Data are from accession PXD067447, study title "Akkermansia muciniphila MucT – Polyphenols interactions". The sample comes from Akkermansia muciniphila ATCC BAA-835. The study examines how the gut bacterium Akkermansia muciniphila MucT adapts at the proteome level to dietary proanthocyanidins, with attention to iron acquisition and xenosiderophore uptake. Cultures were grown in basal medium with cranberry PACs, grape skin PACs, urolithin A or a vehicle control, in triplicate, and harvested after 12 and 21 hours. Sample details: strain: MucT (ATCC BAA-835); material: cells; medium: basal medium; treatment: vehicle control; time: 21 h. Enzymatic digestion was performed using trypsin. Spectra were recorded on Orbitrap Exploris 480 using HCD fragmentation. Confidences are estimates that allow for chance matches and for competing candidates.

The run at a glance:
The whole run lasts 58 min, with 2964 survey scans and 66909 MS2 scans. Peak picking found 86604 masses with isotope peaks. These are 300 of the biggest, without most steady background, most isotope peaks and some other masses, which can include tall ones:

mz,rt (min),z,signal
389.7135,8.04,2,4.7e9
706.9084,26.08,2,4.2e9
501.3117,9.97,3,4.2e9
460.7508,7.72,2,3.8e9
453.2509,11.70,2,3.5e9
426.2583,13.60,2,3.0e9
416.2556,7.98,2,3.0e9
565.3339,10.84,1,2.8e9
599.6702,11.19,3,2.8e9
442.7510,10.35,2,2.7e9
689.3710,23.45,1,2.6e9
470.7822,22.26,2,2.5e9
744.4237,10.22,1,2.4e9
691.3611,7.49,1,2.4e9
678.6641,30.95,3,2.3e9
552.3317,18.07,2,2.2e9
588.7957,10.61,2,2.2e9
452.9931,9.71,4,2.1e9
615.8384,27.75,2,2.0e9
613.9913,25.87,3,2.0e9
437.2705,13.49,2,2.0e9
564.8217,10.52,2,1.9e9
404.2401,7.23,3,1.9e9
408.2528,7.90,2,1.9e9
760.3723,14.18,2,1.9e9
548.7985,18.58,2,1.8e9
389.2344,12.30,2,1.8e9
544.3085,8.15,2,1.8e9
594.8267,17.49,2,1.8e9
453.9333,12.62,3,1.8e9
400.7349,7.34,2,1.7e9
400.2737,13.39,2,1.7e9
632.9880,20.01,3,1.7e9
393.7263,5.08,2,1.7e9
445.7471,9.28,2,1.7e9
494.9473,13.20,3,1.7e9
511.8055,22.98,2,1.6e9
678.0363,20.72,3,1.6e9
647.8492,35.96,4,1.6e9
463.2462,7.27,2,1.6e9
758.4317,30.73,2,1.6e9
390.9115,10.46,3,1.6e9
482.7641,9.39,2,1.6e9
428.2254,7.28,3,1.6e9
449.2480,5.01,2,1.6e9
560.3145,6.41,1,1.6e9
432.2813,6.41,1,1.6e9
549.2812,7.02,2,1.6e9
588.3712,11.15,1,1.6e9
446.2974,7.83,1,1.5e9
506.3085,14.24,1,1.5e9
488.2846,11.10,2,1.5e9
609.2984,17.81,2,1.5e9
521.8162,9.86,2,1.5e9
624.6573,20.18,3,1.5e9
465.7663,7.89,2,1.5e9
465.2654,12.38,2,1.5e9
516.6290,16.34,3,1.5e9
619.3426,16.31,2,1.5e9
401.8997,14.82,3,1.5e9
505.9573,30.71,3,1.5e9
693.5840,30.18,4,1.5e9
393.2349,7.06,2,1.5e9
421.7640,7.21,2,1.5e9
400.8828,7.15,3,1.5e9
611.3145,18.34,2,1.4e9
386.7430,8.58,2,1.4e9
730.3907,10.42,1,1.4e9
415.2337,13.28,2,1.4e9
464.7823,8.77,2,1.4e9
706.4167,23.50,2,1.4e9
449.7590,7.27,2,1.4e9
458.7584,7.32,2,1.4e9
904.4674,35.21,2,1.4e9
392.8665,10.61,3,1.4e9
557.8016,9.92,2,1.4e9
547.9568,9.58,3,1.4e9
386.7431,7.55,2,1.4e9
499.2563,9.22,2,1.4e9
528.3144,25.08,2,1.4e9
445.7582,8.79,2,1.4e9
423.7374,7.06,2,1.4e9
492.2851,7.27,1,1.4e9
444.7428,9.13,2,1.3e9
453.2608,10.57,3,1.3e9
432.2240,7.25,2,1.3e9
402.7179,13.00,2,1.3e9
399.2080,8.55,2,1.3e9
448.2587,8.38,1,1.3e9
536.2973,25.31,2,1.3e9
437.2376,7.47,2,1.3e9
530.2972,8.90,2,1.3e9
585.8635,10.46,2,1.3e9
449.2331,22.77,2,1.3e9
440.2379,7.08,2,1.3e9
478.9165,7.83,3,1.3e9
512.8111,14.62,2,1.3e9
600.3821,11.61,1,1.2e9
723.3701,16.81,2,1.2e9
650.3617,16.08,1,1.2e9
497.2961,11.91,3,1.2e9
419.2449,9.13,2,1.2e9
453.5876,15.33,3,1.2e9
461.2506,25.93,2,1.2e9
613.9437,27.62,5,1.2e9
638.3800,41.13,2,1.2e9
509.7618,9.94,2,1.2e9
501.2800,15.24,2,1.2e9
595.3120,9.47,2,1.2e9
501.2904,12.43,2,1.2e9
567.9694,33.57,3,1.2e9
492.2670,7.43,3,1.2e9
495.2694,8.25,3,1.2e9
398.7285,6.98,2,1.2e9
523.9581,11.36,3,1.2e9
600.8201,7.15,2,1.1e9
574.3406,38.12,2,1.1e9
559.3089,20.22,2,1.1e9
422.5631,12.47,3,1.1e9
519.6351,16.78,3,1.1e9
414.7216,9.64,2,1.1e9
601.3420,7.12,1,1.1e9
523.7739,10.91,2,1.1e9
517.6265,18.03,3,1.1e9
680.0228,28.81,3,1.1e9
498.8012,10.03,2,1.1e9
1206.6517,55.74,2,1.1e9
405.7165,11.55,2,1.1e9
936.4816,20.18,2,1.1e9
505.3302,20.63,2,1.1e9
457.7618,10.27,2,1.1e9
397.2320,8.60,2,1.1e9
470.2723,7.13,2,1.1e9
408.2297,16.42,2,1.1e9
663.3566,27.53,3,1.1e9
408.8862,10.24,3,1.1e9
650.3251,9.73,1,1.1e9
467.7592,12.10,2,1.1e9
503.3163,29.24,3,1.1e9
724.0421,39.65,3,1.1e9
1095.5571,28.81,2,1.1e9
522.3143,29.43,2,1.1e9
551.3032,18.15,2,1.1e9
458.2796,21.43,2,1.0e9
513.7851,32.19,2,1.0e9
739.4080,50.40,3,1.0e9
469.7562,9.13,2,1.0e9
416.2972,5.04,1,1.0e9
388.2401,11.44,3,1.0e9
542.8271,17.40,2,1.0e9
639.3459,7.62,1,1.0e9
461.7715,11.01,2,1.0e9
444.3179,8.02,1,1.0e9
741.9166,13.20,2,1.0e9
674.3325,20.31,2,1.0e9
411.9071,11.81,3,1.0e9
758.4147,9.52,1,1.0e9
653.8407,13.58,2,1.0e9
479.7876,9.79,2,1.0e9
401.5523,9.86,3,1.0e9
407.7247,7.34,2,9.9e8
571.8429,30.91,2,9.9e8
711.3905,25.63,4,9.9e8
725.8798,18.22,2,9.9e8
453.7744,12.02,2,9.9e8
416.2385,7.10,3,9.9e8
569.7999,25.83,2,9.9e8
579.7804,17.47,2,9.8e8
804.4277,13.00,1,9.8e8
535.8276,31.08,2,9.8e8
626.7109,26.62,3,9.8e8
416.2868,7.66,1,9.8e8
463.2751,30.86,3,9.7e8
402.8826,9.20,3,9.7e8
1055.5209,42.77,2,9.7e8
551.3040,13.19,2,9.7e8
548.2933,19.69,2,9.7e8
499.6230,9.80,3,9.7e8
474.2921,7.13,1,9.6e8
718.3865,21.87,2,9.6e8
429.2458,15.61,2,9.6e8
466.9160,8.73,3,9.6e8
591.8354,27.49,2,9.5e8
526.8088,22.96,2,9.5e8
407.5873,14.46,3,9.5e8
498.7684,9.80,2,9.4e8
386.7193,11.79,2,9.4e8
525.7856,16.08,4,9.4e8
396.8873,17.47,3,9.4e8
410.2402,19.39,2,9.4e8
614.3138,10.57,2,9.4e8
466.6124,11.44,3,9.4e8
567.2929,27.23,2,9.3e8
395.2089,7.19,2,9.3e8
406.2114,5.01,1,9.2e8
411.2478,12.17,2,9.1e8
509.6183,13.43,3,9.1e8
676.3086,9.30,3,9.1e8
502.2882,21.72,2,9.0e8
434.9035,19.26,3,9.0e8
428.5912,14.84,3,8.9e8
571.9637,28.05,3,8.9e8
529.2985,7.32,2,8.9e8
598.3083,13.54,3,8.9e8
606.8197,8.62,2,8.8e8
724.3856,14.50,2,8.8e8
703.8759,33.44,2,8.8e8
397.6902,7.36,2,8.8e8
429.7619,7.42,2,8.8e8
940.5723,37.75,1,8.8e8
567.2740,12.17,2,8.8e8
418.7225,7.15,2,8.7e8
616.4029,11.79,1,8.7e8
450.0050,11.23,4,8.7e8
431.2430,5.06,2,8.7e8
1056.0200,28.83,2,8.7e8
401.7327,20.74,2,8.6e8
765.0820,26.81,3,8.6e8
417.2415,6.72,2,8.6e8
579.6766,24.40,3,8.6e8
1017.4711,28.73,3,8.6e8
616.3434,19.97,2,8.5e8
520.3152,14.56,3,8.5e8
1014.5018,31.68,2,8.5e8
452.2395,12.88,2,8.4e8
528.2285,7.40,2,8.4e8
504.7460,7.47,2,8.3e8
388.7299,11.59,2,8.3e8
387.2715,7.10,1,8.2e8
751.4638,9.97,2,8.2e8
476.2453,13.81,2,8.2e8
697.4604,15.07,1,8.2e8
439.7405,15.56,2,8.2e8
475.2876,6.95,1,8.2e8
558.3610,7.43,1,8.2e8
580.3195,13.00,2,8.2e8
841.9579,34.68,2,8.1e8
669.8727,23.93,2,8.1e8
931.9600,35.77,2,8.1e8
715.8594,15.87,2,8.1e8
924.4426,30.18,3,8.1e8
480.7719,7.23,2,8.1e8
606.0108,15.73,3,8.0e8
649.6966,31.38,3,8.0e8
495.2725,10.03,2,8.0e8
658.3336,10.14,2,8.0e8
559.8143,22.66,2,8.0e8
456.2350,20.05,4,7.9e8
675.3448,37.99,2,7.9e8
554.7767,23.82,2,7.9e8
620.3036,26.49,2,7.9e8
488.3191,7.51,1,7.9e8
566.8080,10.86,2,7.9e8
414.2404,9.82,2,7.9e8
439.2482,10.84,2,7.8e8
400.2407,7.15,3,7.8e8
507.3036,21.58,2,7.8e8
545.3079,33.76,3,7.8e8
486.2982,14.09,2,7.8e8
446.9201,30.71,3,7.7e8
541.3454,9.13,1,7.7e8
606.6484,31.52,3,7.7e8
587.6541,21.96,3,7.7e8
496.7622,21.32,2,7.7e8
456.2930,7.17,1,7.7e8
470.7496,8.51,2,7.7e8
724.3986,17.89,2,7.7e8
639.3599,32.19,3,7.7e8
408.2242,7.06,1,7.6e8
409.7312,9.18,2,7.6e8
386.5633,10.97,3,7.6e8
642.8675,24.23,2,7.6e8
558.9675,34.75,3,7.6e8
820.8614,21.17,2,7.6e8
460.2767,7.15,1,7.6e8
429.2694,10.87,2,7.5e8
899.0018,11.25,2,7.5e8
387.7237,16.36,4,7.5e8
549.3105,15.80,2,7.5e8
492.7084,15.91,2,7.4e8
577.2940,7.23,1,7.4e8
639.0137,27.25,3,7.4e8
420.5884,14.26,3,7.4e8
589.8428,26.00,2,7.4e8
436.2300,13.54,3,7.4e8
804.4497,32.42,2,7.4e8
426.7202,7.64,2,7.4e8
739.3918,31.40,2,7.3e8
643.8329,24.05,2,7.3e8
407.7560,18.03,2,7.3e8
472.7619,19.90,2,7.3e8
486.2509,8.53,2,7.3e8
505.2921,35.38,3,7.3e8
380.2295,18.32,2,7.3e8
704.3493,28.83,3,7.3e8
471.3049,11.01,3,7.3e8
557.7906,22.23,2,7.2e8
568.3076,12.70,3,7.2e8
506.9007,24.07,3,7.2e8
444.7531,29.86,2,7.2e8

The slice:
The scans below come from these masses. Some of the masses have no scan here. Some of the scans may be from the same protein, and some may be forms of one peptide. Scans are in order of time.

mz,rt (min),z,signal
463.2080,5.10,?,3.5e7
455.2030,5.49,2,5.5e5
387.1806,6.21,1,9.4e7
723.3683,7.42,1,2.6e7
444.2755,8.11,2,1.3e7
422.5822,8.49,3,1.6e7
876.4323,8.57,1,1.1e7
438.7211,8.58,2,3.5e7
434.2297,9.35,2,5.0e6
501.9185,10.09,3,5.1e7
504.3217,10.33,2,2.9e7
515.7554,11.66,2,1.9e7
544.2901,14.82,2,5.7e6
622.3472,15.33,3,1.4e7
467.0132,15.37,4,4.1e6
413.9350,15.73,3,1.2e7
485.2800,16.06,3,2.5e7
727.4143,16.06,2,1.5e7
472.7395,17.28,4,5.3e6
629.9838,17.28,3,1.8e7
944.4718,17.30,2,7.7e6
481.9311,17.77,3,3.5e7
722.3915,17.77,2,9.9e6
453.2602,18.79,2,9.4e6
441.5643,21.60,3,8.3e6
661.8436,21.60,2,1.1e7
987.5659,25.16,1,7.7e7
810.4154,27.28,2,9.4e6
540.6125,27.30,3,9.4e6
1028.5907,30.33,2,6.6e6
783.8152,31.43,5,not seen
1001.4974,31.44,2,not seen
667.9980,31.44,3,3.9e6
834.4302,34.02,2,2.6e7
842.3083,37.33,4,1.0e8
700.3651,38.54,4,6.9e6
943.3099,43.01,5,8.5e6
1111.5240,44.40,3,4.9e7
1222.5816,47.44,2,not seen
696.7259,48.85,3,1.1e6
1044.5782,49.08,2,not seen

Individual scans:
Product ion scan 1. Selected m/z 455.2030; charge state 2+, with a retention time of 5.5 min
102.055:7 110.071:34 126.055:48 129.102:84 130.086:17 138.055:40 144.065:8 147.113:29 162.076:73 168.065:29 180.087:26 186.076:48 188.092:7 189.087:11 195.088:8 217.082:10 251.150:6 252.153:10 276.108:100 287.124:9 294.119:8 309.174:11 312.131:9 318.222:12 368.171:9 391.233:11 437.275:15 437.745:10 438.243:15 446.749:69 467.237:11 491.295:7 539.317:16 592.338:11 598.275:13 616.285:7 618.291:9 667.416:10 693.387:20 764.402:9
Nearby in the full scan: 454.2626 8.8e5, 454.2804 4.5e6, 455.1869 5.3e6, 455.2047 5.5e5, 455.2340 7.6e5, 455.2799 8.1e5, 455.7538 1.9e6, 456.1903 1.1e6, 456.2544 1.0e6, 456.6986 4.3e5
Ion assignments: imm. E at 102.055, y1-H2O at 129.102, y1-NH3 at 130.086, y1 at 147.113
Likeliest peptide: KGGM[Oxidation]DEEK (40%); anything else (60%)
Source protein: Alpha/beta hydrolase (Amuc_0194, B2UM89), if the peptide is right

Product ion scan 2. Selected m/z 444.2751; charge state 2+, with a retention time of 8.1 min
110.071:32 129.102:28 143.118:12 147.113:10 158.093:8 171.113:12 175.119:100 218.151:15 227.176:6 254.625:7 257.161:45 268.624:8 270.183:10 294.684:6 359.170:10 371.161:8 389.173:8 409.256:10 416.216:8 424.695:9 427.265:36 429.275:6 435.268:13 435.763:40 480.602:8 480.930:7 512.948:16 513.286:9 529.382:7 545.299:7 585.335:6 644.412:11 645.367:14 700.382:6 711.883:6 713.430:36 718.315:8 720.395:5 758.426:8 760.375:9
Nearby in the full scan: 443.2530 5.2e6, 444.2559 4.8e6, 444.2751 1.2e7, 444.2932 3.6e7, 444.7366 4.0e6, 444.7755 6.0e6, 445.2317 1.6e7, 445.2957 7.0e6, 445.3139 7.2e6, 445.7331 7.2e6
Ion assignments: y1-NH3 at 158.093, y1 at 175.119, b3 at 359.170, p-H2O++ at 435.268, p-NH3++ at 435.763, y4 at 529.382, b5 at 585.335, y5 at 644.412, b6 at 713.430
Likeliest peptide: SRDILKR (35%); anything else (65%)
Source protein: tRNA uridine 5-carboxymethylaminomethyl modification enzyme MnmG (mnmG, B2UQB0), if the peptide is right

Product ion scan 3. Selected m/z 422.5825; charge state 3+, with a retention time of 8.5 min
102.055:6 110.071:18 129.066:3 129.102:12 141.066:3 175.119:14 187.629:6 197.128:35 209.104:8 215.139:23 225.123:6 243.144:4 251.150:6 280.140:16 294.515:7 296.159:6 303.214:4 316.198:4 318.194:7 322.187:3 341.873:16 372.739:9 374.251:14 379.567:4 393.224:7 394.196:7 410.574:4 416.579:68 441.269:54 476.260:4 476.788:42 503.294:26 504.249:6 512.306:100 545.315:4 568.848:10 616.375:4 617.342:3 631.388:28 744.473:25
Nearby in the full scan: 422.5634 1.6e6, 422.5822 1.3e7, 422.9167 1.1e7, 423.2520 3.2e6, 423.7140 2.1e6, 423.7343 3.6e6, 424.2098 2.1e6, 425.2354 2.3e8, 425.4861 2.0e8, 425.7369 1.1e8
Ion assignments: a1 at 102.055, imm. H at 110.071, y1 at 175.119, y3++ at 187.629, internal AH at 209.104, a2 at 215.139, b2-H2O at 225.123, y4-H2O++ at 243.144, internal HL at 251.150, internal AAH at 280.140, b3-H2O at 296.159, y2 at 303.214, y5++ at 316.198, y8+++ at 318.194, internal AHL at 322.187, y9+++ at 341.873, y6++ at 372.739, y3 at 374.251, y10+++ at 379.567, internal LAAH at 393.224, p-H2O+++ at 416.579, y7++ at 441.269, y8++ at 476.788, y4 at 503.294, y9++ at 512.306, y10++ at 568.848, b6-H2O at 617.342, y5 at 631.388, y6 at 744.473
Likeliest peptide: ELAAHLKEAKR (99%)
Source protein: Alpha/beta hydrolase (Amuc_0194, B2UM89)

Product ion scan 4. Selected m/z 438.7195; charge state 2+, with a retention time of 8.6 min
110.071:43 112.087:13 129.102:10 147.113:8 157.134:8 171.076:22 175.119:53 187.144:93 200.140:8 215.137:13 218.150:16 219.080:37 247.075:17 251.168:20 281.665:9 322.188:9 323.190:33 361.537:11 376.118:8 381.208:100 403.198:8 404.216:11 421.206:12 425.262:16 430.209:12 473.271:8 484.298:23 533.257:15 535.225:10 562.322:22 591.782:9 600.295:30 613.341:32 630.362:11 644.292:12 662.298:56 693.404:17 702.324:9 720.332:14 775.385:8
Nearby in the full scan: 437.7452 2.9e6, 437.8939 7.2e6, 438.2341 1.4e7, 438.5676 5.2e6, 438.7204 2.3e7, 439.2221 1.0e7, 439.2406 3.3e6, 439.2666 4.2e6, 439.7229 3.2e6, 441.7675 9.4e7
Ion assignments: y1-H2O at 129.102, y1 at 147.113, a2 at 187.144, y2-H2O at 200.140, b2 at 215.137, y2 at 218.150, y4 at 404.216, p-NH3++ at 430.209, y5 at 533.257, y6-H2O at 644.292, y6 at 662.298, y7 at 775.385
Likeliest peptide: TLEEADAK (99%)
Source protein: Alpha/beta hydrolase (Amuc_0194, B2UM89)

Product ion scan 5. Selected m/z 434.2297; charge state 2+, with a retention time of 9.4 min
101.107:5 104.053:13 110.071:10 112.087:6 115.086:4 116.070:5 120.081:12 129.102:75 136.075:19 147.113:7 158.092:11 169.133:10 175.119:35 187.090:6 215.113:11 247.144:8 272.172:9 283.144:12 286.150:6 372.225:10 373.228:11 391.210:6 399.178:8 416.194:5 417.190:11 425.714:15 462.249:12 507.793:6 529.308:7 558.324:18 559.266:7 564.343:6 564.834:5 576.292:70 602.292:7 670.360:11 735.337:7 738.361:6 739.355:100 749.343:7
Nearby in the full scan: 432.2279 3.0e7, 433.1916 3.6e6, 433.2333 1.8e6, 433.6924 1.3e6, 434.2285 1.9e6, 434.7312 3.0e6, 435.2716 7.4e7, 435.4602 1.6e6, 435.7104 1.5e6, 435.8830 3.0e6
Ion assignments: a1 at 101.107, imm. R-NH3 at 112.087, imm. Y at 136.075, y1-NH3 at 158.092, y1 at 175.119, y3 at 391.210, p-NH3++ at 425.714, y4 at 462.249, y5-NH3 at 559.266, y5 at 576.292, y6 at 739.355
Likeliest peptide: KYNACIR (99%)
Source protein: Alpha/beta hydrolase (Amuc_0194, B2UM89)

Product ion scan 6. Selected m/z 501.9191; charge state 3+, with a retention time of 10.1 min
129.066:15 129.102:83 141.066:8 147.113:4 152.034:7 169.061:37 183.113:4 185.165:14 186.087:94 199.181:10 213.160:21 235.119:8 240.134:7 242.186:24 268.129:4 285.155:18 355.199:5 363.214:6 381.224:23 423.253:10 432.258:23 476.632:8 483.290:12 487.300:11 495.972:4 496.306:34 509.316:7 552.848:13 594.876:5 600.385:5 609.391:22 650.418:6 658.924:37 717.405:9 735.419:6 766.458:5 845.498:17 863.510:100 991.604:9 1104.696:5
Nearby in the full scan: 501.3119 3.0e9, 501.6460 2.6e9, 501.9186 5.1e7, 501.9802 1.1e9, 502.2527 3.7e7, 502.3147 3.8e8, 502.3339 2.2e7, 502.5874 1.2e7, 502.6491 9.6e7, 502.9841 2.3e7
Ion assignments: no assignments
Likeliest peptide: no peptide assigned
Several fragments fit a peptide of similar m/z: GQVIIKPGTVKPHK [z=3] - y1 at 147.113, b2 at 186.087, b3 at 285.155, y3 at 381.224, y4 at 509.316, y7 at 766.458, y8 at 863.510, y9 at 991.604, y10 at 1104.696

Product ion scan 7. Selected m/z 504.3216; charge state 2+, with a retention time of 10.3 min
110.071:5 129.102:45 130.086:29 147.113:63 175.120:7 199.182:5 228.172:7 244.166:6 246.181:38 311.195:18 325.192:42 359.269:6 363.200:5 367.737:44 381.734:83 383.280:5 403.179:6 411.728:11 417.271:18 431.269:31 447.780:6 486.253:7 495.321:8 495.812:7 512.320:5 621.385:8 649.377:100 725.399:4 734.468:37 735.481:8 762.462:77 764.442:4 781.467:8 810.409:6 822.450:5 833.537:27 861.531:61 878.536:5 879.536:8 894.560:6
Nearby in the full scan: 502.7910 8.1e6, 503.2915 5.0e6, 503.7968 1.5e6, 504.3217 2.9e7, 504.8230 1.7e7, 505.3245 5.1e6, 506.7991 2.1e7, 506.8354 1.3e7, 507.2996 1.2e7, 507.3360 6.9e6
Ion assignments: imm. H at 110.071, y1-H2O at 129.102, y1-NH3 at 130.086, y1 at 147.113, a2 at 199.182, y2-H2O at 228.172, y2 at 246.181, b5++ at 325.192, y3 at 359.269, b6++ at 381.734, b3 at 383.280, b7++ at 431.269, y7++ at 447.780, p-H2O++ at 495.321, p-NH3++ at 495.812, b4 at 512.320, a5 at 621.385, b5 at 649.377, a6 at 734.468, b6 at 762.462, y6-NH3 at 764.442, y6 at 781.467, a7 at 833.537, b7 at 861.531, y7 at 894.560
Likeliest peptide: ILREHLVK (99%)
Source protein: Alpha/beta hydrolase (Amuc_0194, B2UM89)

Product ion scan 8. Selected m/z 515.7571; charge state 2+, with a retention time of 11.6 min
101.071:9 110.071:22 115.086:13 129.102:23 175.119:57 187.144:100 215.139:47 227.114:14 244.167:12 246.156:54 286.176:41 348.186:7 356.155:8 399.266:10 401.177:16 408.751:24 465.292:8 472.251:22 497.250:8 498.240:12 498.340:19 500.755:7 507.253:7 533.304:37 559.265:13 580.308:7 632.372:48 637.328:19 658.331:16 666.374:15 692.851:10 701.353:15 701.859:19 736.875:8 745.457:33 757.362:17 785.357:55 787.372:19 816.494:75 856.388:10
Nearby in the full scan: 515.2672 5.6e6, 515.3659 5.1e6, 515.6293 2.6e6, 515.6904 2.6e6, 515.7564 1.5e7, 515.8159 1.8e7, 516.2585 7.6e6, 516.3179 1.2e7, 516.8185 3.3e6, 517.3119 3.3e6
Ion assignments: y1 at 175.119, b2-NH3 at 227.114, y2 at 246.156, b3-NH3 at 356.155, y4 at 472.251, b4 at 559.265, y5 at 658.331, a6 at 757.362, b6 at 785.357, y6 at 787.372, b7 at 856.388
Likeliest peptide: SREWPEAR (99%)
Source protein: Alpha/beta hydrolase (Amuc_0194, B2UM89)
Probably co-isolated: TLALVGKNSK [z=2] - b2 at 215.139, b3 at 286.176, y3 at 348.186, y5 at 533.304, y6 at 632.372, y7 at 745.457, y8 at 816.494

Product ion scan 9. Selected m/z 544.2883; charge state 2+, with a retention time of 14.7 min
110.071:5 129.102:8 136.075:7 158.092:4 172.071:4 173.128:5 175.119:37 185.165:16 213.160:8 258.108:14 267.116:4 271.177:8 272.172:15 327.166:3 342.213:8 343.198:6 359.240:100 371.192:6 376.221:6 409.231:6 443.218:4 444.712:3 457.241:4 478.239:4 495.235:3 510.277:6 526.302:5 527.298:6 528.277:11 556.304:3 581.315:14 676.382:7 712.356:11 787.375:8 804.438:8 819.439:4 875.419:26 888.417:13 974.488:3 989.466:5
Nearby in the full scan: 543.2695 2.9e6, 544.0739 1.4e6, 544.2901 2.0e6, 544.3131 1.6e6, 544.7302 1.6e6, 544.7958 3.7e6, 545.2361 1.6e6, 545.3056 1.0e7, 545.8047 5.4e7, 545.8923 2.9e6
Ion assignments: imm. H at 110.071, imm. Y at 136.075, y1-NH3 at 158.092, y1 at 175.119, a2 at 185.165, b2 at 213.160, b3 at 376.221, y3 at 409.231, y4 at 510.277, y5 at 581.315, y6 at 712.356, y7 at 875.419, y8 at 974.488
Likeliest peptide: IVYMATPHR (99%)
Source protein: Alpha/beta hydrolase (Amuc_0194, B2UM89)

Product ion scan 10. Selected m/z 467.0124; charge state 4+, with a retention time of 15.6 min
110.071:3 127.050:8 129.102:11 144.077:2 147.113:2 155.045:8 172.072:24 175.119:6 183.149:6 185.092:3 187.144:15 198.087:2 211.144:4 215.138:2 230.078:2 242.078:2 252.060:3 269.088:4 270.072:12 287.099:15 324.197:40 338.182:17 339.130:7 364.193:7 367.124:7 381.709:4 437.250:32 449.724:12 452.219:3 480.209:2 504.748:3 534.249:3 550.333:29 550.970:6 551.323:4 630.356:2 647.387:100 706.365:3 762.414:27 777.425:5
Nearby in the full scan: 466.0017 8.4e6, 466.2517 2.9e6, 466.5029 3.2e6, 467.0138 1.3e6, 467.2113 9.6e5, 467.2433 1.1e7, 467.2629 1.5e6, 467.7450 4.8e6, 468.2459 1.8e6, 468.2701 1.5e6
Ion assignments: imm. H at 110.071, y1-H2O at 129.102, y1 at 147.113, a2 at 187.144, b2 at 215.138, y14+++ at 550.970, y13++ at 777.425
Likeliest peptide: TIPSDIDYKHVHALKK (60%); anything else (40%)
Source protein: tRNA uridine 5-carboxymethylaminomethyl modification enzyme MnmG (mnmG, B2UQB0), if the peptide is right
Probably co-isolated: GNDPIVYR [z=2] - b2 at 172.072, y1 at 175.119, b3 at 287.099, y2 at 338.182, y3 at 437.250, y4 at 550.333, y5 at 647.387, y6 at 762.414

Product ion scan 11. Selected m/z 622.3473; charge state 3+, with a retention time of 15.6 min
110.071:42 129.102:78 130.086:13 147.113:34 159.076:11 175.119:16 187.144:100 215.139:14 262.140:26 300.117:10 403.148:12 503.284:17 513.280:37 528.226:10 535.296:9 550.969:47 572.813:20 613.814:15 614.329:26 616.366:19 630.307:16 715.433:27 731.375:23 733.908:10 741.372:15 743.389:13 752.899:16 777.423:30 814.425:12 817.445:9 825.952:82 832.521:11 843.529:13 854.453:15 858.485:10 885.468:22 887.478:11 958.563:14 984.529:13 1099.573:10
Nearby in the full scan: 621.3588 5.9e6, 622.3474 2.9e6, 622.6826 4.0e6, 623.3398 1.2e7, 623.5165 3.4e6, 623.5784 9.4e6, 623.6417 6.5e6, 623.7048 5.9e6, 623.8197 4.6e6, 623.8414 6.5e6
Ion assignments: imm. H at 110.071, y1-H2O at 129.102, y1-NH3 at 130.086, y1 at 147.113, a2 at 187.144, b2 at 215.139, internal PSD at 300.117, internal PSDID at 528.226, y14+++ at 550.969, y12++ at 733.908, y13++ at 777.423, y14-NH3++ at 817.445, y14++ at 825.952, y7 at 832.521
Likeliest peptide: TIPSDIDYKHVHALKK (90%)
Source protein: tRNA uridine 5-carboxymethylaminomethyl modification enzyme MnmG (mnmG, B2UQB0)
Probably co-isolated: TGEDKVIAAVDK [z=2] - b2 at 159.076, y2 at 262.140, b4 at 403.148, y5 at 503.284, y6 at 616.366, b6 at 630.307, y7 at 715.433, b7 at 743.389, b8 at 814.425, y8 at 843.529, b9 at 885.468, y9 at 958.563, b10 at 984.529

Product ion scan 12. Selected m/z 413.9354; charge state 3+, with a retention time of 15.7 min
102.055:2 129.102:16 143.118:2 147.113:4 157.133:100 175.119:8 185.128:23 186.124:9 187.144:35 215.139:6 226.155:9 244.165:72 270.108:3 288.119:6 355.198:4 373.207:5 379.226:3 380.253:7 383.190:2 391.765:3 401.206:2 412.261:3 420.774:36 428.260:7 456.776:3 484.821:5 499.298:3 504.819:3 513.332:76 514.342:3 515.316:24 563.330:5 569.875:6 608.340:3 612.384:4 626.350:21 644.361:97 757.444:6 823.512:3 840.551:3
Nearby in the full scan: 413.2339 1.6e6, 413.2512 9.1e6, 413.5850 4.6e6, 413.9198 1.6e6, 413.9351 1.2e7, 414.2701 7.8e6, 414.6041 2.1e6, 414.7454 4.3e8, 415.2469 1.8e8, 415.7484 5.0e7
Ion assignments: y1 at 175.119, internal GK at 186.124, a2 at 187.144, b2 at 215.139, internal KP at 226.155, a3 at 244.165, y10+++ at 380.253, y7-NH3++ at 412.261, y7++ at 420.774, y8++ at 484.821, y9-NH3++ at 504.819, y9++ at 513.332, y10++ at 569.875, y7-NH3 at 823.512
Likeliest peptide: TLGKPSLVLRR (99%)
Source protein: tRNA uridine 5-carboxymethylaminomethyl modification enzyme MnmG (mnmG, B2UQB0)

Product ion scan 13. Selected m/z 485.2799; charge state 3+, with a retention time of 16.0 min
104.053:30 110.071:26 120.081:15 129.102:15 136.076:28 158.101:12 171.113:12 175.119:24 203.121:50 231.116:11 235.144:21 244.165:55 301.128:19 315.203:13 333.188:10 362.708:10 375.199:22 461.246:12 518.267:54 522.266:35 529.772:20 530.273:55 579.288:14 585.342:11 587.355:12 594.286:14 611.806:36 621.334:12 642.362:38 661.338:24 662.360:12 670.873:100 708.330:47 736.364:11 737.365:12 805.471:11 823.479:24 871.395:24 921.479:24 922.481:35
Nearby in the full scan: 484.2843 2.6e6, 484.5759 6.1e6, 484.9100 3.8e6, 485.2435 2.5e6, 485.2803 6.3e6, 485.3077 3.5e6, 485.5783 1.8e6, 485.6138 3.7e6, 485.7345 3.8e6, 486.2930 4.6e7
Ion assignments: b2 at 171.113, y1 at 175.119, y3 at 333.188, y4 at 461.246, y5 at 518.267, y11++ at 585.342, y12++ at 642.362, y13-NH3++ at 662.360, y13++ at 670.873, b8-H2O at 805.471, b8 at 823.479
Likeliest peptide: LGNIRPATIGQASR (99%)
Source protein: tRNA uridine 5-carboxymethylaminomethyl modification enzyme MnmG (mnmG, B2UQB0)
Probably co-isolated: MVYHGKDVFAER [z=3] - b2 at 231.116, y3 at 375.199, y4 at 522.266, y5 at 621.334, y6 at 736.364, y8 at 921.479

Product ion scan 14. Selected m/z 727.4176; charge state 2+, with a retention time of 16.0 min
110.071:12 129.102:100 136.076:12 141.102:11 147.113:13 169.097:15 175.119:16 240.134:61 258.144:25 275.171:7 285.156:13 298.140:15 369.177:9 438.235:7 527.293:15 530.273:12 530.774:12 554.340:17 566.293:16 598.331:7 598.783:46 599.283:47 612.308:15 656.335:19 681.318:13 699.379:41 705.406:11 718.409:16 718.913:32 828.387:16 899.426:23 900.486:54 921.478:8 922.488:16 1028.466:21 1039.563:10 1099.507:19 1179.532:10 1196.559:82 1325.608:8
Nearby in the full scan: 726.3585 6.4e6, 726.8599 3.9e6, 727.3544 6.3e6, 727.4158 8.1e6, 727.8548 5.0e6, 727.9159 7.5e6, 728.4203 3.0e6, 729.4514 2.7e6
Ion assignments: y1 at 175.119, b3 at 285.156, b5 at 554.340, b7-NH3 at 705.406, p-H2O++ at 718.409, p-NH3++ at 718.913, y9 at 900.486, y10-NH3 at 1039.563
Likeliest peptide: LGNIRPATIGQASR (60%); anything else (40%)
Source protein: tRNA uridine 5-carboxymethylaminomethyl modification enzyme MnmG (mnmG, B2UQB0), if the peptide is right
Probably co-isolated: KEPAEAFDQYQK [z=2] - y1 at 147.113, b2 at 258.144, y2 at 275.171, y3 at 438.235, y4 at 566.293, y5 at 681.318, y6 at 828.387, y7 at 899.426, y8 at 1028.466, y9 at 1099.507, b10 at 1179.532, y10 at 1196.559, y11 at 1325.608

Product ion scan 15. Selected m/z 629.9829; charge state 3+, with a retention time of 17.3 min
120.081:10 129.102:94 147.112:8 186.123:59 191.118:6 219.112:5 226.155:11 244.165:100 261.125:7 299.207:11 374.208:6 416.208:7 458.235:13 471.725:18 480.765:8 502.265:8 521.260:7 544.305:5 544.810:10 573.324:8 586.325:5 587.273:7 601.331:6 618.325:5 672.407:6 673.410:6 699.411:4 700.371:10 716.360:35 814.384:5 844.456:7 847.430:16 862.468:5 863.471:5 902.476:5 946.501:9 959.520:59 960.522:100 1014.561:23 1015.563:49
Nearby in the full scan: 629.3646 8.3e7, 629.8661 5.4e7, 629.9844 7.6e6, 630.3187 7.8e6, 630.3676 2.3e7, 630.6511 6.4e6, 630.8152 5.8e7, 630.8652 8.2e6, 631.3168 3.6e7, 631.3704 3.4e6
Ion assignments: imm. F at 120.081, a2 at 191.118, b2 at 219.112, y4 at 458.235, b8++ at 471.725, b9++ at 521.260, y5 at 587.273, b7 at 814.384, y7 at 847.430, y8 at 946.501
Likeliest peptide: FAEKNSHQVFLEPEGR (90%)
Source protein: tRNA uridine 5-carboxymethylaminomethyl modification enzyme MnmG (mnmG, B2UQB0)
Probably co-isolated: IGKPYIQVDPK [z=2] - y1 at 147.112, y2 at 244.165, b3 at 299.207, b6 at 672.407, y7 at 862.468, y8 at 959.520, b9 at 1014.561

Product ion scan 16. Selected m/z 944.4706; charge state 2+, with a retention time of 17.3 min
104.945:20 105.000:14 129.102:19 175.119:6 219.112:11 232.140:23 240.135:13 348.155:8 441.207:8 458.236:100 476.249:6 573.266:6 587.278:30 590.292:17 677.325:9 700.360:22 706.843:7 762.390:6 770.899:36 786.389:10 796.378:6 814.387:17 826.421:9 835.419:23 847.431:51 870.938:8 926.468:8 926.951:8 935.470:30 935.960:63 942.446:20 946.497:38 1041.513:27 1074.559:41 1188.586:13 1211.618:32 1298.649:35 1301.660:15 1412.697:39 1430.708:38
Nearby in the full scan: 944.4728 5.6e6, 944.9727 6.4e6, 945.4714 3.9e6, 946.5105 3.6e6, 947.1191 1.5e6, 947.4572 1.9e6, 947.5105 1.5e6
The same neutral mass as scan 15, at another charge and at about the same time. Recurring here: that scan's b2, b7, y4, y5, y7 and y8.
Ion assignments: y1 at 175.119, b2 at 219.112, y2 at 232.140, b3 at 348.155, y4-NH3 at 441.207, y4 at 458.236, b4 at 476.249, b5-NH3 at 573.266, y5 at 587.278, b5 at 590.292, b6 at 677.325, y6 at 700.360, y12++ at 706.843, y13-NH3++ at 762.390, y13++ at 770.899, a7 at 786.389, b7-H2O at 796.378, b7 at 814.387, y14-H2O++ at 826.421, y14++ at 835.419, y7 at 847.431, y15++ at 870.938, p-H2O++ at 935.470, p-NH3++ at 935.960, b8 at 942.446, y8 at 946.497, b9 at 1041.513, y9 at 1074.559, b10 at 1188.586, y10 at 1211.618, y11 at 1298.649, b11 at 1301.660, y12 at 1412.697, b12 at 1430.708
Likeliest peptide: FAEKNSHQVFLEPEGR (99%)
Source protein: tRNA uridine 5-carboxymethylaminomethyl modification enzyme MnmG (mnmG, B2UQB0)

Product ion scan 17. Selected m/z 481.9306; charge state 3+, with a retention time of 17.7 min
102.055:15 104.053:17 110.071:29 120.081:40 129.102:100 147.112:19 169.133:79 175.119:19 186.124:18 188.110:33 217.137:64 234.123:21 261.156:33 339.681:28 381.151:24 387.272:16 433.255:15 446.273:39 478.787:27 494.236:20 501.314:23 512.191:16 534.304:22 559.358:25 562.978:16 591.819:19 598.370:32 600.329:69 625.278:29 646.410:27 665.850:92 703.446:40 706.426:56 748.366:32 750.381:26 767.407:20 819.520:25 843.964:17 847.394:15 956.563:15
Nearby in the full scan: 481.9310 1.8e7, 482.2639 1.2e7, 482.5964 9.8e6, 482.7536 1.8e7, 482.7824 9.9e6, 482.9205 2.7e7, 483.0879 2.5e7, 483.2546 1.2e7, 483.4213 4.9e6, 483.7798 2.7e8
Ion assignments: imm. E at 102.055, imm. M at 104.053, imm. H at 110.071, imm. F at 120.081, y1-H2O at 129.102, y1 at 147.112, internal GK at 186.124, a2 at 217.137, y2 at 261.156, internal NEH at 381.151, y4 at 446.273, y8++ at 478.787, internal NEHI at 494.236, internal MNEH at 512.191, y9-H2O++ at 534.304, y5 at 559.358, y10-NH3++ at 591.819, y10++ at 600.329, b5 at 625.278, y11++ at 665.850, y6 at 706.426, y7 at 819.520, y8 at 956.563
Likeliest peptide: LMNEHIFIGKNK (99%)
Source protein: Alpha/beta hydrolase (Amuc_0194, B2UM89)

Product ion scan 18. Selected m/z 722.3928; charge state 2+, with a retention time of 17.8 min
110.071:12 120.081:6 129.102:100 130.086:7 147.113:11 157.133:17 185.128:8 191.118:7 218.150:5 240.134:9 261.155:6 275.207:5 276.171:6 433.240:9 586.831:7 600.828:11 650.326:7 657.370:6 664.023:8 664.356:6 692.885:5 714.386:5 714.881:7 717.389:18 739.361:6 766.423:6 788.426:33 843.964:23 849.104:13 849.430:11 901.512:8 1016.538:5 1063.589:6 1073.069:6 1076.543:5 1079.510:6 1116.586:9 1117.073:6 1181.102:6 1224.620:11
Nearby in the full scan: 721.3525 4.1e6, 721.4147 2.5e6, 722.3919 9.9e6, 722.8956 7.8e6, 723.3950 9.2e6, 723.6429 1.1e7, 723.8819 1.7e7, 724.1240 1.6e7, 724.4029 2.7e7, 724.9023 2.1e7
Ion assignments: imm. H at 110.071, imm. F at 120.081, y1-H2O at 129.102, y1-NH3 at 130.086, y1 at 147.113, y2 at 261.155
Likeliest peptide: LMNEHIFIGKNK (60%); anything else (40%)
Source protein: Alpha/beta hydrolase (Amuc_0194, B2UM89), if the peptide is right

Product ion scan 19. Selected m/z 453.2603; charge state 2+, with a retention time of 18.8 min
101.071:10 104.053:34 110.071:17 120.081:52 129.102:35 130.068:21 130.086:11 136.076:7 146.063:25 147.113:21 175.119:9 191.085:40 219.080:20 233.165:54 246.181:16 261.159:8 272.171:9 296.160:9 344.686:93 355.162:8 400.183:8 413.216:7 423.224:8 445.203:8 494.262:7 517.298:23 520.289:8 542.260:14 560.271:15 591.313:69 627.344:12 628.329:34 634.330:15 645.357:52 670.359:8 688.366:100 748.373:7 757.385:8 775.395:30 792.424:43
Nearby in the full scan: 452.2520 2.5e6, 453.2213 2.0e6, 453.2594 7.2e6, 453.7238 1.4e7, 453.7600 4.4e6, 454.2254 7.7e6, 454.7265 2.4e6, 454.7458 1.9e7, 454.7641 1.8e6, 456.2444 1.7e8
Ion assignments: imm. Q at 101.071, imm. F at 120.081, y1-H2O at 129.102, y1-NH3 at 130.086, y1 at 147.113, a2 at 233.165, y2 at 246.181, b2 at 261.159, internal QGDV at 400.183, y5 at 517.298, y6-H2O at 627.344, y6-NH3 at 628.329, y6 at 645.357, y7-NH3 at 775.395, y7 at 792.424
Likeliest peptide: LFQGDVVK (99%)
Source protein: tRNA uridine 5-carboxymethylaminomethyl modification enzyme MnmG (mnmG, B2UQB0)
Probably co-isolated: MSPPAFEK [z=2] - b2 at 219.080, y3 at 423.224, y4 at 494.262, y5 at 591.313, y6 at 688.366

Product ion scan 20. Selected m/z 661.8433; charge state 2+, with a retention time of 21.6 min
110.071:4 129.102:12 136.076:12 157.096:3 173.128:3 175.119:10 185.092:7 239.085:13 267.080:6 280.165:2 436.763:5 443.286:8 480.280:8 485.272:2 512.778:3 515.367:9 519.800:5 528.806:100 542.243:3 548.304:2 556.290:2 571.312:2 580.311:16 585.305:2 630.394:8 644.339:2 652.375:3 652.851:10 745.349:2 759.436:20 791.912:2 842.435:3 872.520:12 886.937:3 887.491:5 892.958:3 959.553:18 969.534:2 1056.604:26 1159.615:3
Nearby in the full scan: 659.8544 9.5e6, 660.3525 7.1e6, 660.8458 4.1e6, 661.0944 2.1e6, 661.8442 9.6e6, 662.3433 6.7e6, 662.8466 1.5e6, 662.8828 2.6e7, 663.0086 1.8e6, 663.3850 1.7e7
Ion assignments: imm. Y at 136.076, internal PS-CO at 157.096, y1 at 175.119, internal PS at 185.092, a2 at 239.085, b2 at 267.080, y7++ at 436.763, y8++ at 480.280, y4 at 515.367, y9-H2O++ at 519.800, y9++ at 528.806, internal PSIED at 542.243, y10++ at 580.311, y5 at 630.394, y6 at 759.436, y7 at 872.520, y8 at 959.553, y9 at 1056.604, y10 at 1159.615
Likeliest peptide: YCPSIEDKIVR (99%)
Source protein: tRNA uridine 5-carboxymethylaminomethyl modification enzyme MnmG (mnmG, B2UQB0)

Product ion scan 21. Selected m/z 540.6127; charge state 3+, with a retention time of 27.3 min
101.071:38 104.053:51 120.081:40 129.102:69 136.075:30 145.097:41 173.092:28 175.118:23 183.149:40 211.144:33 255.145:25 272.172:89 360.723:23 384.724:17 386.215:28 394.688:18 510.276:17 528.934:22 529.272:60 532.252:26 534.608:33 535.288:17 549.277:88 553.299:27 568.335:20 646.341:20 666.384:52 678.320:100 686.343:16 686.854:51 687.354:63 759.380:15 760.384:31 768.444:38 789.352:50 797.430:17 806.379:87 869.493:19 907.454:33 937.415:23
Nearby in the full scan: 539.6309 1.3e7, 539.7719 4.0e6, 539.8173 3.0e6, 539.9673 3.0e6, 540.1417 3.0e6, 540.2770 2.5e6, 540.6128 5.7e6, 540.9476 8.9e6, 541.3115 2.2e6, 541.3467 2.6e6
Ion assignments: a1 at 101.071, imm. M at 104.053, imm. Y at 136.075, y1 at 175.118, y2-NH3 at 255.145, y2 at 272.172, y3 at 386.215, y6-H2O++ at 394.688, y4-NH3 at 532.252, p-H2O+++ at 534.608, y4 at 549.277, b5-NH3 at 553.299, b6-NH3 at 666.384, y5 at 678.320, y6-NH3 at 789.352, y6 at 806.379, y7 at 937.415
Likeliest peptide: QALKELMQEYNPR (99%)
Source protein: Alpha/beta hydrolase (Amuc_0194, B2UM89)

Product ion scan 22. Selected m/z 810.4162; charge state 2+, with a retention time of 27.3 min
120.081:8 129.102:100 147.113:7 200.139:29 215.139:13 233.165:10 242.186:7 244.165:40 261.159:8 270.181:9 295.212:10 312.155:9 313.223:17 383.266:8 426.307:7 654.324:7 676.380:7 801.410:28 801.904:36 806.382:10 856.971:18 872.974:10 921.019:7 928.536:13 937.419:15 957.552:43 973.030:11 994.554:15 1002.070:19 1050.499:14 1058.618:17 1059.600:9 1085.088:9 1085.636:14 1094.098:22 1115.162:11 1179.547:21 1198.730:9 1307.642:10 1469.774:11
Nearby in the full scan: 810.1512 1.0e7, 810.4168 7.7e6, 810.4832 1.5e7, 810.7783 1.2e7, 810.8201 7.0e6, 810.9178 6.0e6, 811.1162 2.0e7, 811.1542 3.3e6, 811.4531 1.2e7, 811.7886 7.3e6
Ion assignments: y10++ at 654.324, p-H2O++ at 801.410, p-NH3++ at 801.904, y6 at 806.382, y7 at 937.419, y8 at 1050.499, y9 at 1179.547, y10 at 1307.642
Likeliest peptide: QALKELMQEYNPR (90%)
Source protein: Alpha/beta hydrolase (Amuc_0194, B2UM89)
Probably co-isolated: AKILFLESNTLLKPAIHTYKK [z=3] - y1 at 147.113, b2 at 200.139, b3 at 313.223, b4 at 426.307, y5 at 676.380, y8 at 957.552, y10 at 1198.730

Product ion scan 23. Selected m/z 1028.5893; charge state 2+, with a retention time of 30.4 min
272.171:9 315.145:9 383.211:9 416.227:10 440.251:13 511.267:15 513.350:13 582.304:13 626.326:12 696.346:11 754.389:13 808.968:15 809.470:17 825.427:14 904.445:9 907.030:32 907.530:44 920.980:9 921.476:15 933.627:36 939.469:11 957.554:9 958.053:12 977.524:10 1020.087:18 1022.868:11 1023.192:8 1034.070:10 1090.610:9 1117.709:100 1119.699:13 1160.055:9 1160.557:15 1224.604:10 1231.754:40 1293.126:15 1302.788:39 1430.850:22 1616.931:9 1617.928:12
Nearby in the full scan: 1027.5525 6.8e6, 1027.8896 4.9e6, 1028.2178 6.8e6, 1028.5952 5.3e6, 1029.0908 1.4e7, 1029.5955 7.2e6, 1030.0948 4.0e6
Ion assignments: y2 at 272.171, internal WQ at 315.145, internal PVW at 383.211, b5 at 440.251, internal PVWQ at 511.267, y4 at 513.350, internal PVWQA at 582.304, b6 at 626.326, internal PVWQAN at 696.346, b7 at 754.389, y14++ at 808.968, y14++ 13C at 809.470, b8 at 825.427, y16++ at 907.030, y16++ 13C at 907.530, y8 at 933.627, b9 at 939.469, y17++ at 957.554, y17++ 13C at 958.053, y10 at 1117.709, y11 at 1231.754, y12 at 1302.788, y13 at 1430.850, y14 at 1616.931, y14 13C at 1617.928
Likeliest peptide: AATPVWQANPSPPIILKRP (99%)
Source protein: Alpha/beta hydrolase (Amuc_0194, B2UM89)

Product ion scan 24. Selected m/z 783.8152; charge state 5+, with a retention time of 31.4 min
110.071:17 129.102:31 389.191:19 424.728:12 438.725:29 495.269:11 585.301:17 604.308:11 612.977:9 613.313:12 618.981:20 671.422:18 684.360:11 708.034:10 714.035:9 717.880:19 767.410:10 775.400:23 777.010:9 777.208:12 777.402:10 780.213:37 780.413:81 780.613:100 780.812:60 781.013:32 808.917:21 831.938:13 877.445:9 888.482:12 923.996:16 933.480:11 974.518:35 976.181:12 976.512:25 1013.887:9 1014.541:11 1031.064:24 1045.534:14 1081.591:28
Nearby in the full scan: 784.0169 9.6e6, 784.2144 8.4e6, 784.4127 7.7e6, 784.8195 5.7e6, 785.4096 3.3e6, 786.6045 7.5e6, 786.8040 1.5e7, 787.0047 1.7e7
Ion assignments: imm. H at 110.071, b8++ at 389.191, b9++ at 438.725, b10++ at 495.269, b17+++ at 585.301, b18+++ at 618.981, y6 at 671.422, b21+++ at 714.035, y12++ at 717.880, y13++ at 775.400, p-H2O^5 at 780.213, p-NH3^5 at 780.413, p-NH3^5 13C at 780.613, p-NH3^5 13C2 at 780.812, p-NH3^5 13C3 at 781.013, b16++ at 808.917, y14++ at 831.938, b17++ at 877.445, y15++ at 888.482, y16++ at 923.996, y25+++ at 933.480, y17++ at 974.518, y26+++ at 976.181, y26+++ 13C at 976.512, y18++ at 1031.064, y19++ at 1081.591
Likeliest peptide: GGSRPHANVLKDNGNVHTLTAILDFDRMVDGKPTLR (90%)
Source protein: Alpha/beta hydrolase (Amuc_0194, B2UM89)

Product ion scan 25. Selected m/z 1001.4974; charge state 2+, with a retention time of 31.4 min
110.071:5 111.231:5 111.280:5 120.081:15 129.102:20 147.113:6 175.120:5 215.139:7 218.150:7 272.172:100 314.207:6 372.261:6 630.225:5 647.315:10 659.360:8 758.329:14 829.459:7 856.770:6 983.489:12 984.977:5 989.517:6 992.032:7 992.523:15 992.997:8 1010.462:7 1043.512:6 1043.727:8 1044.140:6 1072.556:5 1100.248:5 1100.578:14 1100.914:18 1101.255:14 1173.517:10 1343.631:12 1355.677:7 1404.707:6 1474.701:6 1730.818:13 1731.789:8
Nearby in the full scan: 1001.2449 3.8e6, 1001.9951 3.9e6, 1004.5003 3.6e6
Ion assignments: imm. F at 120.081, y1 at 175.120, y2 at 272.172, y5 at 647.315, b6 at 659.360, b8 at 829.459, b9 at 992.523, p-NH3++ at 992.997, y8 at 1010.462, y9 at 1173.517, y11 at 1343.631, b12 at 1355.677, b15 at 1730.818
Likeliest peptide: KAINTMGLYFSEPYDPR (90%)
Source protein: Alpha/beta hydrolase (Amuc_0194, B2UM89)

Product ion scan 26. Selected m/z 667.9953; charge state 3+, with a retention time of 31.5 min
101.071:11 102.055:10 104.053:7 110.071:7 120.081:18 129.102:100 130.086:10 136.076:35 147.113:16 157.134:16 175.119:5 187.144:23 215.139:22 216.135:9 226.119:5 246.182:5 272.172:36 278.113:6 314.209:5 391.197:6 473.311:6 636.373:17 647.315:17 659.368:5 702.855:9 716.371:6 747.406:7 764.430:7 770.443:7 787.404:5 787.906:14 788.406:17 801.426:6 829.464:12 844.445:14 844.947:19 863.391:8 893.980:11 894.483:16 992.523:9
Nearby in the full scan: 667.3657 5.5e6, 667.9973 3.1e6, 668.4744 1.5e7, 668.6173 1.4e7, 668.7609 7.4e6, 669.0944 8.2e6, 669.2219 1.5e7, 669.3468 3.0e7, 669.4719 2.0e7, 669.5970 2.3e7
Same neutral mass as scan 25, in a different charge state and at about the same time. Recurring here: that scan's b8, b9, y1, y2 and y5.
Ion assignments: imm. E at 102.055, imm. M at 104.053, imm. F at 120.081, imm. Y at 136.076, y1 at 175.119, y2 at 272.172, y5 at 647.315, b7 at 716.371, b8 at 829.464, y7 at 863.391, b9 at 992.523
Likeliest peptide: KAINTMGLYFSEPYDPR (99%)
Source protein: Alpha/beta hydrolase (Amuc_0194, B2UM89)

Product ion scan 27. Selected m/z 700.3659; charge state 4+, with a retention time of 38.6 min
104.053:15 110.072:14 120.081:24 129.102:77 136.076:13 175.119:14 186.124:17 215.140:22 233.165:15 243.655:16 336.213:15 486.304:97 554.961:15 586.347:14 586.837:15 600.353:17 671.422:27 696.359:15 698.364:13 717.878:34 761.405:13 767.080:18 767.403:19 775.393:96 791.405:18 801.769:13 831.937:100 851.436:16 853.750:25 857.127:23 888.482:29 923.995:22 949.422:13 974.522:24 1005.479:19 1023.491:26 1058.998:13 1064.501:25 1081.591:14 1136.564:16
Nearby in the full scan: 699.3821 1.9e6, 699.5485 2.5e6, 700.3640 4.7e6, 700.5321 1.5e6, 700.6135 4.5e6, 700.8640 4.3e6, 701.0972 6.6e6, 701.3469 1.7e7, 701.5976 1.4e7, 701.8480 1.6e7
Compared with scan 24, the neutral mass is about 1116.61 Da lighter. Shared peaks include scan 24's y6, y12++, y13++, y14++, y15++, y16++, y17++ and y19++.
Ion assignments: imm. M at 104.053, imm. H at 110.072, imm. F at 120.081, y1 at 175.119, y3-H2O++ at 186.124, internal TL at 215.140, y4++ at 243.655, y6++ at 336.213, y4 at 486.304, y14+++ at 554.961, y10++ at 586.837, y6 at 671.422, y12++ at 717.878, y20+++ at 767.080, y13++ at 775.393, y14++ at 831.937, y23+++ at 857.127, y15++ at 888.482, y16++ at 923.995, y17++ at 974.522, b10-H2O at 1005.479, b10 at 1023.491, b19++ at 1064.501, y19++ at 1081.591, b11 at 1136.564
Likeliest peptide: DNGNVHTLTAILDFDRMVDGKPTLR (99%)
Source protein: Alpha/beta hydrolase (Amuc_0194, B2UM89)

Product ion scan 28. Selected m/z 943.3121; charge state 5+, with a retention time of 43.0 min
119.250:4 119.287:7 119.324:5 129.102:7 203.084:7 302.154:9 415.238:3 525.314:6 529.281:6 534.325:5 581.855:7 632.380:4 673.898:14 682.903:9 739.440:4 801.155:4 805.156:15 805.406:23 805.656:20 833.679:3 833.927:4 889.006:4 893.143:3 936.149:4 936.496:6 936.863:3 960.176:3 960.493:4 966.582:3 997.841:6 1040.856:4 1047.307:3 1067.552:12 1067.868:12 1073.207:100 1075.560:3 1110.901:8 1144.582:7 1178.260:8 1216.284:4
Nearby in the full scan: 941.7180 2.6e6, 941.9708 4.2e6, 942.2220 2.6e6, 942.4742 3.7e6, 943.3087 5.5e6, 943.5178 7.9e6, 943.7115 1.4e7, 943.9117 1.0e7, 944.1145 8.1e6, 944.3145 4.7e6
Ion assignments: no assignments
Likeliest peptide: unassigned

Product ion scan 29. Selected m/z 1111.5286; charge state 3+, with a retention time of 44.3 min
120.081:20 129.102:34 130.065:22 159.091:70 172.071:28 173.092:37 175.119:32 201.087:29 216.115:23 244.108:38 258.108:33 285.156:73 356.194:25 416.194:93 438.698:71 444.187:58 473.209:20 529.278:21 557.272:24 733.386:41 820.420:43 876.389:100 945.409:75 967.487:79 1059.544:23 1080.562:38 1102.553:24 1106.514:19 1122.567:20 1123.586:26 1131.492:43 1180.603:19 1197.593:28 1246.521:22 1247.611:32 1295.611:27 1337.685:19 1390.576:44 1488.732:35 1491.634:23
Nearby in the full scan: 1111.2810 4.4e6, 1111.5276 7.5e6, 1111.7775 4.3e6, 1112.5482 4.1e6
Ion assignments: imm. F at 120.081, b2 at 172.071, y1 at 175.119, b3 at 285.156, b4 at 356.194, y7 at 733.386, y8 at 820.420, y9 at 967.487, y10 at 1080.562, b14-NH3 at 1491.634
Likeliest peptide: NGLAPLN[Deamidated]CDEHTLEQLQNNFIFSPSSSVTR (20%); NGLAPLNCDEHTLEQLQN[Deamidated]NFIFSPSSSVTR (20%); NGLAPLNCDEHTLEQLQNNFIFSPSSSVTR picked at isotope +1 (20%); NGLAPLNCDEHTLEQLQNN[Deamidated]FIFSPSSSVTR (15%); anything else (25%)
The 1 Da shift has two readings: isotope or deamidation.
Source protein: Alpha/beta hydrolase (Amuc_0194, B2UM89), if the peptide is right

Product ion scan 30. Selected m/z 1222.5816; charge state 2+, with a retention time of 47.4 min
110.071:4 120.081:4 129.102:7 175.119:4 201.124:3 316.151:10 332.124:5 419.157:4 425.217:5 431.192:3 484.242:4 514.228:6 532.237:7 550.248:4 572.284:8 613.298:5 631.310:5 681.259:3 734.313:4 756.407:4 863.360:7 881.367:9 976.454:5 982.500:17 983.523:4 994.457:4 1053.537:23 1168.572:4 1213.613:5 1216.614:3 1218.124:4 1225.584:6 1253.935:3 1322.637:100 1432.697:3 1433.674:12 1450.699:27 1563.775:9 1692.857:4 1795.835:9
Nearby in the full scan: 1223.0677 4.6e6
Ion assignments: imm. F at 120.081, y1 at 175.119, b2 at 201.124, b3 at 316.151, internal SVCE at 419.157, y3 at 425.217, b5-H2O at 532.237, b5 at 550.248, y4 at 572.284, y11++ at 613.298, b6-H2O at 631.310, b7-H2O at 734.313, y6 at 756.407, b8-H2O at 863.360, b8 at 881.367, b9-H2O at 976.454, y8 at 982.500, b9 at 994.457, y9 at 1053.537, y10 at 1168.572, y11 at 1225.584, y12 at 1322.637, y13-H2O at 1432.697, y13-NH3 at 1433.674, y13 at 1450.699, y14 at 1563.775, y16 at 1795.835
Likeliest peptide: SIDFSVCEIQPGDAPEALFSYR (99%)
Source protein: tRNA uridine 5-carboxymethylaminomethyl modification enzyme MnmG (mnmG, B2UQB0)

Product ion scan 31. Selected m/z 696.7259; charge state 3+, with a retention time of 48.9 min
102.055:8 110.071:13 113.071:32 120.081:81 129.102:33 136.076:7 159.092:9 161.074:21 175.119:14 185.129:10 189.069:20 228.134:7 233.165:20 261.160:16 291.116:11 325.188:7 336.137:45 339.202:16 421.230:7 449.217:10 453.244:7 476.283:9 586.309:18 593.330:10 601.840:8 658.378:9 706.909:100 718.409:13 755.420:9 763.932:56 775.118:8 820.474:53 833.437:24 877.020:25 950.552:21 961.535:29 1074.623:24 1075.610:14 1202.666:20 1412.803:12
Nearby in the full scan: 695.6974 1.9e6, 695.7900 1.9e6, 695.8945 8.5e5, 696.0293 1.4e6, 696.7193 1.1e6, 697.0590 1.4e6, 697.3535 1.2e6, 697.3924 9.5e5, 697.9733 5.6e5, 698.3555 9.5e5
Ion assignments: imm. E at 102.055, imm. F at 120.081, a2 at 161.074, y1 at 175.119, b2 at 189.069, internal LN at 228.134, internal FL-CO at 233.165, internal FL at 261.160, internal LNP at 325.188, b3 at 336.137, internal PLQ at 339.202, a4 at 421.230, b4 at 449.217, internal NPLQ at 453.244, y4 at 476.283, y10-NH3++ at 593.330, y10++ at 601.840, y11++ at 658.378, y12++ at 706.909, y6 at 718.409, y13-NH3++ at 755.420, y13++ at 763.932, y14++ at 820.474, y7 at 833.437, y15++ at 877.020, y16++ at 950.552, y8 at 961.535, y9 at 1074.623, y10 at 1202.666, y12 at 1412.803
Likeliest peptide: GMFLLNPLQLKDELTSIR (99%)
Source protein: Alpha/beta hydrolase (Amuc_0194, B2UM89)

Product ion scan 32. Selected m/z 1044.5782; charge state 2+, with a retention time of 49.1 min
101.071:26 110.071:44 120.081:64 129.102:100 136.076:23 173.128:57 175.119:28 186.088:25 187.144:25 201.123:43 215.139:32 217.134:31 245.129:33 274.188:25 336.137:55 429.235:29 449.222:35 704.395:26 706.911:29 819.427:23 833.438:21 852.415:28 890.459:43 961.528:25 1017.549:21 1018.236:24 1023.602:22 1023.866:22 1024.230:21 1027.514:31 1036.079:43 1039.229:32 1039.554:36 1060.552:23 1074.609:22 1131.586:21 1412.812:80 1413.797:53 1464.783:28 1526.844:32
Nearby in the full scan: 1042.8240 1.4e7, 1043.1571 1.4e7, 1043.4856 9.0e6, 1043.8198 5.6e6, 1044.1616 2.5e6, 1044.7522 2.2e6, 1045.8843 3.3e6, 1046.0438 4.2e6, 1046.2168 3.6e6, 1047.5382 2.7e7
The same neutral mass as scan 31, at another charge and at about the same time. Shared peaks include that scan's b3, b4, y1, y7, y8, y9, y12 and y12++.
Ion assignments: imm. Q at 101.071, imm. F at 120.081, y1 at 175.119, b3 at 336.137, b4 at 449.222, y12++ at 706.911, y7 at 833.438, y8 at 961.528, p-NH3++ at 1036.079, y9 at 1074.609, y12 at 1412.812, y13 at 1526.844
Likeliest peptide: GMFLLNPLQLKDELTSIR (90%)
Source protein: Alpha/beta hydrolase (Amuc_0194, B2UM89)

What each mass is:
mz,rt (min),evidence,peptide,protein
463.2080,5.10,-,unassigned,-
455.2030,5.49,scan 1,KGGM[Oxidation]DEEK (only a guess),"Alpha/beta hydrolase (B2UM89), if the peptide is right"
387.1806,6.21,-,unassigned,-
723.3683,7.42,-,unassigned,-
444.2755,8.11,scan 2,SRDILKR (only a guess),"mnmG, if the peptide is right"
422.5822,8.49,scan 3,ELAAHLKEAKR,Alpha/beta hydrolase (B2UM89)
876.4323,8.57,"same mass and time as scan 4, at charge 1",TLEEADAK,Alpha/beta hydrolase (B2UM89)
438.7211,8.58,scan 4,TLEEADAK,Alpha/beta hydrolase (B2UM89)
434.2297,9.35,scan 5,KYNACIR,Alpha/beta hydrolase (B2UM89)
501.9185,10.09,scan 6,unassigned,-
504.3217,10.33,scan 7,ILREHLVK,Alpha/beta hydrolase (B2UM89)
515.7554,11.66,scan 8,SREWPEAR,Alpha/beta hydrolase (B2UM89)
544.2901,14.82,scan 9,IVYMATPHR,Alpha/beta hydrolase (B2UM89)
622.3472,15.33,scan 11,TIPSDIDYKHVHALKK,mnmG
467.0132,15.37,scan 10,TIPSDIDYKHVHALKK (uncertain),"mnmG, if the peptide is right"
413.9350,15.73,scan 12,TLGKPSLVLRR,mnmG
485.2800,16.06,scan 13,LGNIRPATIGQASR,mnmG
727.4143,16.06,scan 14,LGNIRPATIGQASR (uncertain),"mnmG, if the peptide is right"
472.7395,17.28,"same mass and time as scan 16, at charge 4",FAEKNSHQVFLEPEGR,mnmG
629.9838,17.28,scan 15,FAEKNSHQVFLEPEGR,mnmG
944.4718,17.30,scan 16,FAEKNSHQVFLEPEGR,mnmG
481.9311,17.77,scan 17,LMNEHIFIGKNK,Alpha/beta hydrolase (B2UM89)
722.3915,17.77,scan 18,LMNEHIFIGKNK (uncertain),"Alpha/beta hydrolase (B2UM89), if the peptide is right"
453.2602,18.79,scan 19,LFQGDVVK,mnmG
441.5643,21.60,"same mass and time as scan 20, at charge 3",YCPSIEDKIVR,mnmG
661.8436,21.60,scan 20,YCPSIEDKIVR,mnmG
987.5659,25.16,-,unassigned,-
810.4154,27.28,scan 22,QALKELMQEYNPR,Alpha/beta hydrolase (B2UM89)
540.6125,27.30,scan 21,QALKELMQEYNPR,Alpha/beta hydrolase (B2UM89)
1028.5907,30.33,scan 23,AATPVWQANPSPPIILKRP,Alpha/beta hydrolase (B2UM89)
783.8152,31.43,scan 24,GGSRPHANVLKDNGNVHTLTAILDFDRMVDGKPTLR,Alpha/beta hydrolase (B2UM89)
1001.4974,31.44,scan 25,KAINTMGLYFSEPYDPR,Alpha/beta hydrolase (B2UM89)
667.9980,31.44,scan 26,KAINTMGLYFSEPYDPR,Alpha/beta hydrolase (B2UM89)
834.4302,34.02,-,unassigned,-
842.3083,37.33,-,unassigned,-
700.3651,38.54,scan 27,DNGNVHTLTAILDFDRMVDGKPTLR,Alpha/beta hydrolase (B2UM89)
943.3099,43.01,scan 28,unassigned,-
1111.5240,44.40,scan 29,NGLAPLN[Deamidated]CDEHTLEQLQNNFIFSPSSSVTR (only a guess),"Alpha/beta hydrolase (B2UM89), if the peptide is right"
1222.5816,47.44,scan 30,SIDFSVCEIQPGDAPEALFSYR,mnmG
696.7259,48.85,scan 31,GMFLLNPLQLKDELTSIR,Alpha/beta hydrolase (B2UM89)
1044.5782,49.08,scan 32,GMFLLNPLQLKDELTSIR,Alpha/beta hydrolase (B2UM89)

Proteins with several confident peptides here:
- Scans 3, 4, 5, 7, 8, 9, 17, 21, 22, 23, 24, 25, 26, 27, 31 and 32: 13 peptides of Alpha/beta hydrolase (Amuc_0194, B2UM89). These scans cover residues 54-61, 63-80, 145-180, 185-196, 231-247, 303-315, 399-407, 443-460, 538-545 and 551-577 of its 577 residues. Scans 1, 18 and 29 may belong here too.
- Scans 11, 12, 13, 15, 16, 19, 20 and 30: 7 peptides of tRNA uridine 5-carboxymethylaminomethyl modification enzyme MnmG (mnmG, B2UQB0). These scans cover residues 125-132, 214-235, 299-325, 418-428, 570-585 and 591-604 of its 628 residues. Scans 2, 10 and 14 may belong here too.